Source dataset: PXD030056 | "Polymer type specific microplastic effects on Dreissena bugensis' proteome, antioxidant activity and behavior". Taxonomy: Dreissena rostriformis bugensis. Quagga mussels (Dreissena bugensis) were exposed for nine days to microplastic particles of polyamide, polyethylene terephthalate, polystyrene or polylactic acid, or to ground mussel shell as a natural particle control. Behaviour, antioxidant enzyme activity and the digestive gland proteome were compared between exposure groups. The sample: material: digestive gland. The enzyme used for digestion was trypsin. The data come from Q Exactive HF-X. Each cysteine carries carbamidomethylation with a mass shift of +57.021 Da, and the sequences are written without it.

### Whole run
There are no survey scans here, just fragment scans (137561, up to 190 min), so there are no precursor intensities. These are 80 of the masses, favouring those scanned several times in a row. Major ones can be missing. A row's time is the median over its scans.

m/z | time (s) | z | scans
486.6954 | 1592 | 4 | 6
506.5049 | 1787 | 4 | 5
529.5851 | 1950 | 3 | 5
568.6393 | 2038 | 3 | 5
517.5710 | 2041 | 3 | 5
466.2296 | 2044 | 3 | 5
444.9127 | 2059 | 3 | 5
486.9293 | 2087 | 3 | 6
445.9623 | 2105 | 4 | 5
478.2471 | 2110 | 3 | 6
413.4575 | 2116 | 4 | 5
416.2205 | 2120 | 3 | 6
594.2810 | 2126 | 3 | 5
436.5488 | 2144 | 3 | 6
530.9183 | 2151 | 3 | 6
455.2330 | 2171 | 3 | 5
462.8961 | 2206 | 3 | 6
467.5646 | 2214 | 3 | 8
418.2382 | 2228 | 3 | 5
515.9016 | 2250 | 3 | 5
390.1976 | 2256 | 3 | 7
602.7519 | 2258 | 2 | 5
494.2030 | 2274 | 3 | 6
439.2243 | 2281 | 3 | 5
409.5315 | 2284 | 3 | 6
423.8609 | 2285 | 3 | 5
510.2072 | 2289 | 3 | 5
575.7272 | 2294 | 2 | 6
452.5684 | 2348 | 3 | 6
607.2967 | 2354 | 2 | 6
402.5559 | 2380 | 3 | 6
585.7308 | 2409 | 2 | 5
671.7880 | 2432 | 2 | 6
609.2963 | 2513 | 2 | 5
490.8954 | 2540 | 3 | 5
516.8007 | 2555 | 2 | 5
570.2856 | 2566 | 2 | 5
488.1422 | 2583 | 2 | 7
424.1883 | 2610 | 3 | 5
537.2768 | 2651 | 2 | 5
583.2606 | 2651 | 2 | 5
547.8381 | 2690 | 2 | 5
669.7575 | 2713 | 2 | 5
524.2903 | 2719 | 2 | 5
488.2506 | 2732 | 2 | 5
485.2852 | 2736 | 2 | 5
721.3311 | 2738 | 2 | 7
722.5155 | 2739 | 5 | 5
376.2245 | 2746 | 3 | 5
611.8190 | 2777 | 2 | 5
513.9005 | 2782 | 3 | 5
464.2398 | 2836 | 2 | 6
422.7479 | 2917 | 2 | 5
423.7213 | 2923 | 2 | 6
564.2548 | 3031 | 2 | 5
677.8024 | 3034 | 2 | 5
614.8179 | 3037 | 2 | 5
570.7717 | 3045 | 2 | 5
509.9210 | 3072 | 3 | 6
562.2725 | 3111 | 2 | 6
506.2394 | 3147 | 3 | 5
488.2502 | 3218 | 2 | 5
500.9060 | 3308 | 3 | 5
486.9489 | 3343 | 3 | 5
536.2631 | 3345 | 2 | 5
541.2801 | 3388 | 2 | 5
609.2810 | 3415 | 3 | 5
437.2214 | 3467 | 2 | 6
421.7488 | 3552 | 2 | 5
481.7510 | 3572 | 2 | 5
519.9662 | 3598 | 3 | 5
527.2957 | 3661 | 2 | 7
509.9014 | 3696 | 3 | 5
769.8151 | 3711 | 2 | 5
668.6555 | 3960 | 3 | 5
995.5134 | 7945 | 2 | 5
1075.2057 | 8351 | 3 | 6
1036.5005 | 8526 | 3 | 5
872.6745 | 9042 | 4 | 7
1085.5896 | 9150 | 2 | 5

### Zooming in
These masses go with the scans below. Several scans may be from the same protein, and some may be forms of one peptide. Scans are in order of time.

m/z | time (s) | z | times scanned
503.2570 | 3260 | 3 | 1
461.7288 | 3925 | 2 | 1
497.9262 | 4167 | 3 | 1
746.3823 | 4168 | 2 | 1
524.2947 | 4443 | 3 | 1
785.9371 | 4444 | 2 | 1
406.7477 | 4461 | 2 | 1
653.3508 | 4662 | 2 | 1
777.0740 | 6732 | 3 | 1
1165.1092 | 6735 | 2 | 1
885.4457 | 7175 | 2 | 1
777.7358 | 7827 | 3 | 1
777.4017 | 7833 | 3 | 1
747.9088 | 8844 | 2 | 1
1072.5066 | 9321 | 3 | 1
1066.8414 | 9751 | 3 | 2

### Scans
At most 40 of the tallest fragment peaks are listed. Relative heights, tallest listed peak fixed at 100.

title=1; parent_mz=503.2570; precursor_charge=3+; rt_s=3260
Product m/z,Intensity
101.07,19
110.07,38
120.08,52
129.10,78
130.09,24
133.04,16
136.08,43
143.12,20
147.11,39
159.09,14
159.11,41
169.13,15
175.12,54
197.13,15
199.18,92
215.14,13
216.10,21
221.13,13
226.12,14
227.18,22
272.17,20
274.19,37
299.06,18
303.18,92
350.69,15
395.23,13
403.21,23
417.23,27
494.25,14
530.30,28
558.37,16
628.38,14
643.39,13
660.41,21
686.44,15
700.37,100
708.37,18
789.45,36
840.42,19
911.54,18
Explained peaks: 700.37 y6 | 303.18 y2 | 199.18 a2 | 175.12 y1 | 120.08 imm(F) | 227.18 b2 | 101.07 imm(Q) | 350.69 y6++
Best match: IIETFGM[+15.9949]PGKDQR
Chance of being right: 0.90
From: RNA helicase (DPMN_105108, A0A9D4HE82, Dreissena polymorpha)

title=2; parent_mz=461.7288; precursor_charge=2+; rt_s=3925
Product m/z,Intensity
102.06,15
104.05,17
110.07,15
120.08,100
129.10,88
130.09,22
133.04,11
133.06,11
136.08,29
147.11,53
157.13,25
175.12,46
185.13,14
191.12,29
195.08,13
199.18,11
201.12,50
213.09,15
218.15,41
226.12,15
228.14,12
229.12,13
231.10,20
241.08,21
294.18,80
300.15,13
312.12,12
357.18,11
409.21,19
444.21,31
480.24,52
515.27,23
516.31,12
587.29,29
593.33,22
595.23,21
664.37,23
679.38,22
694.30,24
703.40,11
Explained peaks: 120.08 imm(F) | 129.10 y1-H2O | 294.18 y2 | 147.11 y1 | 480.24 y4 | 157.13 int(AL-CO) | 664.37 y6 | 593.33 y5 | 130.09 y1-NH3 | 241.08 b2-H2O | 231.10 a2 | 409.21 y3 | 102.06 a1 | 185.13 int(AL) | 300.15 int(LAD) | 312.12 b3-H2O
Best match: EEALADFK
Chance of being right: 0.99
From: RNA helicase (DPMN_105108, A0A9D4HE82, Dreissena polymorpha)

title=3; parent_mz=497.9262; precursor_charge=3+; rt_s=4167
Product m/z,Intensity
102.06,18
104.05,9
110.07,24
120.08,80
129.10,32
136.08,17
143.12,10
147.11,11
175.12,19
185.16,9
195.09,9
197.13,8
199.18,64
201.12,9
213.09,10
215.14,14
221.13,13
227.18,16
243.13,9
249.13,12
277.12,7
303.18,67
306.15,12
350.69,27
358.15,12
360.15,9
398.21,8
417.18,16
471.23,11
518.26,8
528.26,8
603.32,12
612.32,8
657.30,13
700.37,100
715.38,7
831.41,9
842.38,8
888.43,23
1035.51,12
Against scan 1, this peptide measures about 15.99 Da lighter. The peaks in common include scan 1's b2, y1, y2, y6 and y6++.
Explained peaks: 700.37 y6 | 120.08 imm(F) | 303.18 y2 | 199.18 a2 | 350.69 y6++ | 888.43 y8 | 175.12 y1 | 102.06 imm(E) | 227.18 b2 | 215.14 int(IE-CO) | 221.13 int(TF-CO) | 249.13 int(TF) | 1035.51 y9 | 306.15 int(TFG) | 603.32 y5 | 104.05 imm(M) | 243.13 int(IE) | 831.41 y7 | 518.26 y9++
Best match: IIETFGMPGKDQR
Chance of being right: 0.99
From: RNA helicase (DPMN_105108, A0A9D4HE82, Dreissena polymorpha)

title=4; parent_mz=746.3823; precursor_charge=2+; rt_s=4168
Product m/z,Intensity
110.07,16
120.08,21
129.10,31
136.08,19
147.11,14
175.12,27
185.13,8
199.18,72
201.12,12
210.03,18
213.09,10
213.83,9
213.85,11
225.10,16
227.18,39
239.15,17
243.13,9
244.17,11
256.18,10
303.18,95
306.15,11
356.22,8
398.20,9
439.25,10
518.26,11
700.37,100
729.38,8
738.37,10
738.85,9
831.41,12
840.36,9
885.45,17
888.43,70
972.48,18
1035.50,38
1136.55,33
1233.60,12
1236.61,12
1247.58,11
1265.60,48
The same neutral mass as scan 3, in a different charge state and at about the same time. Shared peaks include that scan's b2, y1, y2, y6, y7, y8, y9 and y9++.
Explained peaks: 700.37 y6 | 303.18 y2 | 199.18 a2 | 888.43 y8 | 1265.60 y11 | 227.18 b2 | 1035.50 y9 | 1136.55 y10 | 175.12 y1 | 120.08 imm(F) | 831.41 y7 | 1247.58 y11-H2O | 306.15 int(TFG) | 518.26 y9++ | 439.25 b4-H2O | 243.13 int(IE) | 398.20 int(PGKD) | 356.22 b3
Best match: IIETFGMPGKDQR
Chance of being right: 0.99
From: RNA helicase (DPMN_105108, A0A9D4HE82, Dreissena polymorpha)

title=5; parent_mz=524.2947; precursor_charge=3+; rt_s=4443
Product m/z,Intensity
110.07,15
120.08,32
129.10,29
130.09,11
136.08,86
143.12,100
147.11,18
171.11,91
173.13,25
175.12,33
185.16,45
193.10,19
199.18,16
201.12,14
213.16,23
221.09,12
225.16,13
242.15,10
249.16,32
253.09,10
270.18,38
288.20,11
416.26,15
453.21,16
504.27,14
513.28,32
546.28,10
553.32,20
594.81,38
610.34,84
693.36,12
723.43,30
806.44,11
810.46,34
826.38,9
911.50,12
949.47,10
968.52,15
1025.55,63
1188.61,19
Explained peaks: 143.12 a2 | 171.11 b2 | 136.08 imm(Y) | 610.34 y5 | 1025.55 y10 | 185.16 int(VL-CO) | 270.18 b3 | 594.81 y11++ | 810.46 y7 | 175.12 y1 | 513.28 y10++ | 723.43 y6 | 173.13 int(SI-CO) | 213.16 int(VL) | 553.32 y4 | 193.10 int(YG-CO) | 1188.61 y11 | 968.52 y9 | 110.07 imm(H) | 416.26 y3 | 504.27 y10-H2O++ | 201.12 int(SI) | 221.09 int(YG) | 288.20 y2 | 242.15 int(QL)
Best match: AVVLYGGTSIGHQLR
Chance of being right: 0.99
From: RNA helicase (DPMN_105108, A0A9D4HE82, Dreissena polymorpha)

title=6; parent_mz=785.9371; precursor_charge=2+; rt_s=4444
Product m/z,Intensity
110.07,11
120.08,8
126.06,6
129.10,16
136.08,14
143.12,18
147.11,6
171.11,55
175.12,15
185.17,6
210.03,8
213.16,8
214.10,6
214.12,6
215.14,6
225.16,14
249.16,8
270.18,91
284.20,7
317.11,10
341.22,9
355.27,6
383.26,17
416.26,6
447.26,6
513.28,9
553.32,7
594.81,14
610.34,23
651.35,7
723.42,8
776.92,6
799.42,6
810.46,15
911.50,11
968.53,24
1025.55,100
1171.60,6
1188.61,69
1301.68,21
Same neutral mass as scan 5, in a different charge state and at about the same time. Shared peaks include scan 5's y5, y6, y7, y9, y10, y10++, y11 and y11++.
Explained peaks: 1025.55 y10 | 270.18 b3 | 1188.61 y11 | 171.11 b2 | 968.53 y9 | 610.34 y5 | 1301.68 y12 | 143.12 a2 | 383.26 b4 | 175.12 y1 | 810.46 y7 | 594.81 y11++ | 136.08 imm(Y) | 110.07 imm(H) | 911.50 y8 | 513.28 y10++ | 213.16 int(VL) | 723.42 y6 | 651.35 y12++ | 553.32 y4 | 185.17 int(VL-CO) | 355.27 a4 | 416.26 y3
Best match: AVVLYGGTSIGHQLR
Chance of being right: 0.99
From: RNA helicase (DPMN_105108, A0A9D4HE82, Dreissena polymorpha)

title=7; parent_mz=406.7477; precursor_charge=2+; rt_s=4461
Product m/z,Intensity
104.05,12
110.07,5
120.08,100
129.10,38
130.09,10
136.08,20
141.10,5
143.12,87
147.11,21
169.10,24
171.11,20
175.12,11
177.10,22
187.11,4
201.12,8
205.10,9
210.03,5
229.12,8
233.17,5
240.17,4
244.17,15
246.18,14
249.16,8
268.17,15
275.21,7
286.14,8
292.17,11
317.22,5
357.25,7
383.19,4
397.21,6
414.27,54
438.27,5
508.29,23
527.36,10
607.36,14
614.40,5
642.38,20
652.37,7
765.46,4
Explained peaks: 143.12 a2 | 414.27 y4 | 129.10 y1-H2O | 147.11 y1 | 642.38 y6 | 171.11 b2 | 268.17 int(PAV) | 246.18 y2 | 527.36 y5 | 130.09 y1-NH3 | 286.14 b3 | 397.21 int(DIPA) | 317.22 y3
Best match: GLDIPAVK
Chance of being right: 0.99
From: RNA helicase (DPMN_105108, A0A9D4HE82, Dreissena polymorpha)

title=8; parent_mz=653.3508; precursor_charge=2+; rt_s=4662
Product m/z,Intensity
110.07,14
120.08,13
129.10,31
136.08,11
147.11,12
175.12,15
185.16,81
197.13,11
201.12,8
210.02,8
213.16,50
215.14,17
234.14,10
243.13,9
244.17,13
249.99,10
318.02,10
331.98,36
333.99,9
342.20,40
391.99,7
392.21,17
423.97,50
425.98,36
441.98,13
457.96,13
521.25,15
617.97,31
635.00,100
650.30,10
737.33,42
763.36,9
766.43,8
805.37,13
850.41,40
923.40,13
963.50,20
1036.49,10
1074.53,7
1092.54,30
Explained peaks: 185.16 a2 | 213.16 b2 | 737.33 y7 | 850.41 y8 | 342.20 b3 | 129.10 y1-H2O | 1092.54 y10 | 963.50 y9 | 215.14 int(EI-CO) | 392.21 y4 | 521.25 y5 | 147.11 y1 | 650.30 y6 | 234.14 y2 | 243.13 int(EI) | 766.43 b7-H2O | 201.12 int(LS) | 1074.53 y10-H2O
Best match: LVEILSEEGTSK via the M+1 peak
Chance of being right: 0.99
From: RNA helicase (DPMN_105108, A0A9D4HE82, Dreissena polymorpha)

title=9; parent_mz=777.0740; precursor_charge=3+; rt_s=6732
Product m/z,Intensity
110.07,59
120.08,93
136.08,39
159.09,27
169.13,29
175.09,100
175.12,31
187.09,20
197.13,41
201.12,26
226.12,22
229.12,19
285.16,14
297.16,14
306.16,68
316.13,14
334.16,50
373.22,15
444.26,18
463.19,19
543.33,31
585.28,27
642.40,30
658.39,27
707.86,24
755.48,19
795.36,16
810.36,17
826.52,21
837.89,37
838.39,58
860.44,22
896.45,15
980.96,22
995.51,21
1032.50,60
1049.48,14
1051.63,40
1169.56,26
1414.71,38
Explained peaks: 120.08 imm(F) | 1051.63 y10 | 543.33 y5 | 175.12 y1 | 642.40 y6 | 826.52 y8 | 755.48 y7 | 444.26 y4 | 373.22 y3 | 285.16 b3 | 297.16 int(PQA)
Best match: NGLTGSSFSAVQEPQALVVAPTR
Chance of being right: 0.90
From: RNA helicase (DPMN_105108, A0A9D4HE82, Dreissena polymorpha)

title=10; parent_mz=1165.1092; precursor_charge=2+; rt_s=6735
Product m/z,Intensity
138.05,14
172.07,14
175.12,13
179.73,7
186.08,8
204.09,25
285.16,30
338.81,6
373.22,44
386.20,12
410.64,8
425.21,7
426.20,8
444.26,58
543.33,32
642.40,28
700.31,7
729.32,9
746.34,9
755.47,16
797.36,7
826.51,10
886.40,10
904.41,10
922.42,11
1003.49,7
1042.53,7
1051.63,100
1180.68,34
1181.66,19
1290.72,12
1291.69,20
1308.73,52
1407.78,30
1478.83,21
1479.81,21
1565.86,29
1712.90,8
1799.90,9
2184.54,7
Same neutral mass as scan 9, at another charge and at about the same time. The peaks in common include that scan's y1, y3, y4, y5, y6, y7, y8 and y10.
Explained peaks: 1051.63 y10 | 444.26 y4 | 1308.73 y12 | 373.22 y3 | 1180.68 y11 | 543.33 y5 | 1407.78 y13 | 285.16 b3 | 1565.86 y15 | 642.40 y6 | 1478.83 y14 | 1291.69 y12-NH3 | 755.47 y7 | 172.07 b2 | 175.12 y1 | 1290.72 y12-H2O | 386.20 b4 | 922.42 b10 | 904.41 b10-H2O | 826.51 y8 | 746.34 b8-H2O | 426.20 b5-NH3 | 1003.49 b11-H2O | 425.21 b5-H2O
Best match: NGLTGSSFSAVQEPQALVVAPTR
Chance of being right: 0.99
From: RNA helicase (DPMN_105108, A0A9D4HE82, Dreissena polymorpha)

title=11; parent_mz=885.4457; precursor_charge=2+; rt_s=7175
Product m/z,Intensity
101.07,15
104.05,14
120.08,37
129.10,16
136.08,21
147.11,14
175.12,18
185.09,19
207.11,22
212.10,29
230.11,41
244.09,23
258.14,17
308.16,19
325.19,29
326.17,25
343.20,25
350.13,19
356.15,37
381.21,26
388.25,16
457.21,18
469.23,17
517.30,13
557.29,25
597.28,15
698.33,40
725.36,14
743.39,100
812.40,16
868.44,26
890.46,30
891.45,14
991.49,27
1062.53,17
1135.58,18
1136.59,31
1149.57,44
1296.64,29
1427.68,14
Explained peaks: 743.39 y6 | 1149.57 y10 | 230.11 b2 | 120.08 imm(F) | 356.15 int(PEE) | 890.46 y7 | 325.19 b3-H2O | 1296.64 y11 | 212.10 b2-H2O | 343.20 b3 | 326.17 b3-NH3 | 457.21 b4-NH3 | 258.14 y2-NH3 | 1062.53 y9 | 469.23 int(PEEI) | 388.25 y3 | 129.10 y1-H2O | 812.40 y14-H2O++ | 101.07 a1 | 597.28 int(PEEIQ) | 1427.68 y12 | 147.11 y1 | 104.05 imm(M) | 517.30 y4
Best match: QTLMFSATFPEEIQK
Chance of being right: 0.99
From: RNA helicase (DPMN_105108, A0A9D4HE82, Dreissena polymorpha)

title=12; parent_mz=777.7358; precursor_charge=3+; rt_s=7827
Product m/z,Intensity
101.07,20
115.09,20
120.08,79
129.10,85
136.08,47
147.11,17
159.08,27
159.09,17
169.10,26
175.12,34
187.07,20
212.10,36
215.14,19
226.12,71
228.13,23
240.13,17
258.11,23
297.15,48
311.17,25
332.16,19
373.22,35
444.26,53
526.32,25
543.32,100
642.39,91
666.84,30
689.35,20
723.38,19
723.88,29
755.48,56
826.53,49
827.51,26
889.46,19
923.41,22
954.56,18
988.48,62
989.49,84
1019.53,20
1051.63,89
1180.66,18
Explained peaks: 543.32 y5 | 642.39 y6 | 1051.63 y10 | 120.08 imm(F) | 226.12 int(PQ) | 755.48 y7 | 444.26 y4 | 297.15 int(PQA) | 373.22 y3 | 175.12 y1 | 159.08 int(TG) | 169.10 int(AP) | 526.32 y10++ | 258.11 int(QE) | 228.13 int(VQ) | 923.41 b10 | 101.07 imm(Q) | 215.14 int(LT) | 1180.66 y11
Best match: N[+0.9840]GLTGSSFSAVQEPQALVVAPTR via the M+1 peak
Chance of being right: 0.90
From: RNA helicase (DPMN_105108, A0A9D4HE82, Dreissena polymorpha)

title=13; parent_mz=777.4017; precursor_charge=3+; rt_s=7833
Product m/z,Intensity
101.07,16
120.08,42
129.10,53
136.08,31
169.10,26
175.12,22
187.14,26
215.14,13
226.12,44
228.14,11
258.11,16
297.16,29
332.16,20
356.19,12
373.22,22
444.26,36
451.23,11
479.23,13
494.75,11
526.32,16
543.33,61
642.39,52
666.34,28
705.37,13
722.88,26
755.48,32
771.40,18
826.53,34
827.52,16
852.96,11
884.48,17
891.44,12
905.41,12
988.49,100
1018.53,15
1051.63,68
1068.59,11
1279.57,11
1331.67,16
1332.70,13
Compared with scan 10, the neutral mass is about 0.98 Da heavier. Shared peaks include that scan's y1, y3, y4, y5, y6, y7, y8 and y10.
Explained peaks: 1051.63 y10 | 543.33 y5 | 642.39 y6 | 226.12 int(PQ) | 120.08 imm(F) | 444.26 y4 | 826.53 y8 | 755.48 y7 | 297.16 int(PQA) | 187.14 int(LT-CO) | 169.10 int(AP) | 373.22 y3 | 175.12 y1 | 771.40 precursor-H2O+++ | 258.11 int(QE) | 526.32 y10++ | 101.07 imm(Q) | 215.14 int(LT) | 905.41 b10-H2O | 356.19 y3-NH3 | 228.14 int(VQ)
Best match: N[+0.9840]GLTGSSFSAVQEPQALVVAPTR
Chance of being right: 0.75
Could also be: something else (0.25)
From: RNA helicase (DPMN_105108, A0A9D4HE82, Dreissena polymorpha), if the peptide is right

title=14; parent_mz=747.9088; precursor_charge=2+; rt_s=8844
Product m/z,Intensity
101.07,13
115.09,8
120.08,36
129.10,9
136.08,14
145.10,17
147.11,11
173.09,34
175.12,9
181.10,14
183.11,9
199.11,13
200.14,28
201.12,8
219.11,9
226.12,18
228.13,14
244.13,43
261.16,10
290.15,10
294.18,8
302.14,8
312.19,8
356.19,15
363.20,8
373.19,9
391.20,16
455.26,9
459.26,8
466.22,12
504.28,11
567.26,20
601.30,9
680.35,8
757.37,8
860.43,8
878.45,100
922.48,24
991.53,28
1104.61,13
Explained peaks: 878.45 y8 | 244.13 b3 | 120.08 imm(F) | 173.09 b2 | 991.53 y9 | 567.26 y5 | 226.12 b3-H2O | 145.10 a2 | 391.20 b4 | 181.10 int(PT-H2O) | 199.11 int(PT) | 1104.61 y10 | 466.22 y4 | 147.11 y1 | 504.28 b5 | 290.15 int(AAF) | 261.16 int(FL) | 601.30 int(PTLTGM) | 219.11 int(AF) | 129.10 y1-H2O | 373.19 b4-H2O | 363.20 a4 | 294.18 int(LPT-H2O) | 680.35 y6 | 860.43 y8-H2O | 312.19 int(LPT)
Best match: TAAFLLPTLTGMMK
Chance of being right: 0.99
From: RNA helicase (DPMN_105108, A0A9D4HE82, Dreissena polymorpha)

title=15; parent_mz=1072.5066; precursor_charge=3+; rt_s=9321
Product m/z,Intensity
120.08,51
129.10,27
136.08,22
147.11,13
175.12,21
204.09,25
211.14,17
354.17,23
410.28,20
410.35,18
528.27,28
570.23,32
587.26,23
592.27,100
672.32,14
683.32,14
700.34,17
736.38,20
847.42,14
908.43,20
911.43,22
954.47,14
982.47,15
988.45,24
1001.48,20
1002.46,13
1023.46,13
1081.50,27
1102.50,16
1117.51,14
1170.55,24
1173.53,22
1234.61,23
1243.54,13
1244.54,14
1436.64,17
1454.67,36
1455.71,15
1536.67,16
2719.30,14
Explained peaks: 592.27 y5 | 570.23 b5-NH3 | 129.10 y1-H2O | 1081.50 b9-NH3 | 1170.55 y11 | 587.26 b5 | 136.08 imm(Y) | 911.43 y8 | 700.34 b6 | 982.47 y9 | 2719.30 b25 | 683.32 b6-NH3 | 147.11 y1
Best match: QACQVIPDWLDNYAQGAISTAGYVPM[+15.9949]NSK via the M+2 peak
Chance of being right: 0.75
Could also be: QACQVIPDWLDNYAQGAISTAGYVP[+15.9949]MNSK via the M+2 peak (0.05); something else (0.20)
The peaks do not settle the modification site.
From: RNA helicase (DPMN_105108, A0A9D4HE82, Dreissena polymorpha)

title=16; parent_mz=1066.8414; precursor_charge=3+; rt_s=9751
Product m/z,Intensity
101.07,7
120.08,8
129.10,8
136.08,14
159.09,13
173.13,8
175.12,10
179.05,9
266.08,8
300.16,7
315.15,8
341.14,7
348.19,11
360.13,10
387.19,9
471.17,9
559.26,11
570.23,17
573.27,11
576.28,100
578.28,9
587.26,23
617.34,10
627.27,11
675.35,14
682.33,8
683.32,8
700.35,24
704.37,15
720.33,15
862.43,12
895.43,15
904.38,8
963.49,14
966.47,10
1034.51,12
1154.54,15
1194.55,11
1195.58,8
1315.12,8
Explained peaks: 576.28 y5 | 700.35 b6 | 587.26 b5 | 570.23 b5-NH3 | 895.43 y8 | 1154.54 y11 | 136.08 imm(Y) | 675.35 y6 | 159.09 imm(W) | 1194.55 b10-NH3 | 559.26 y5-NH3 | 627.27 int(PDWLD) | 348.19 y3 | 360.13 b3 | 966.47 y9 | 471.17 b4-NH3 | 683.32 b6-NH3 | 129.10 y1-H2O | 682.33 b6-H2O | 101.07 a1
Best match: QACQVIPDWLDNYAQGAISTAGYVPMNSK via the M+1 peak
Chance of being right: 0.85
Could also be: something else (0.15)
From: RNA helicase (DPMN_105108, A0A9D4HE82, Dreissena polymorpha)

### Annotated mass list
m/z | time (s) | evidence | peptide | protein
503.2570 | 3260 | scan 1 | IIETFGM[+15.9949]PGKDQR | RNA helicase (A0A9D4HE82)
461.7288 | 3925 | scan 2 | EEALADFK | RNA helicase (A0A9D4HE82)
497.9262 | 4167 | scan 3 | IIETFGMPGKDQR | RNA helicase (A0A9D4HE82)
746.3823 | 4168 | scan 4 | IIETFGMPGKDQR | RNA helicase (A0A9D4HE82)
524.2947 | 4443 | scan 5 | AVVLYGGTSIGHQLR | RNA helicase (A0A9D4HE82)
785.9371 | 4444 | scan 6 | AVVLYGGTSIGHQLR | RNA helicase (A0A9D4HE82)
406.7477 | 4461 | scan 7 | GLDIPAVK | RNA helicase (A0A9D4HE82)
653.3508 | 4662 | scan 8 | LVEILSEEGTSK via the M+1 peak | RNA helicase (A0A9D4HE82)
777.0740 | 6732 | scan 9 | NGLTGSSFSAVQEPQALVVAPTR | RNA helicase (A0A9D4HE82)
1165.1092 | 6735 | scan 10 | NGLTGSSFSAVQEPQALVVAPTR | RNA helicase (A0A9D4HE82)
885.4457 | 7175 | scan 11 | QTLMFSATFPEEIQK | RNA helicase (A0A9D4HE82)
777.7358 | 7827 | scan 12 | N[+0.9840]GLTGSSFSAVQEPQALVVAPTR via the M+1 peak | RNA helicase (A0A9D4HE82)
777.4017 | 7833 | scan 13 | N[+0.9840]GLTGSSFSAVQEPQALVVAPTR (uncertain) | RNA helicase (A0A9D4HE82), if the peptide is right
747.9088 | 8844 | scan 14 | TAAFLLPTLTGMMK | RNA helicase (A0A9D4HE82)
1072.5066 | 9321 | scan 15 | QACQVIPDWLDNYAQGAISTAGYVPM[+15.9949]NSK via the M+2 peak (site uncertain) | RNA helicase (A0A9D4HE82)
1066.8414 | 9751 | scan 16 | QACQVIPDWLDNYAQGAISTAGYVPMNSK via the M+1 peak | RNA helicase (A0A9D4HE82)

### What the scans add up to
- Scans 1, 2, 3, 4, 5, 6, 7, 8, 9, 10, 11, 12, 14, 15 and 16: 9 peptides of RNA helicase (DPMN_105108, A0A9D4HE82, Dreissena polymorpha). These scans cover residues 78-114, 135-149, 202-229, 269-280, 318-325, 341-348 and 400-428 of its 479 residues. Scan 13 may belong here too.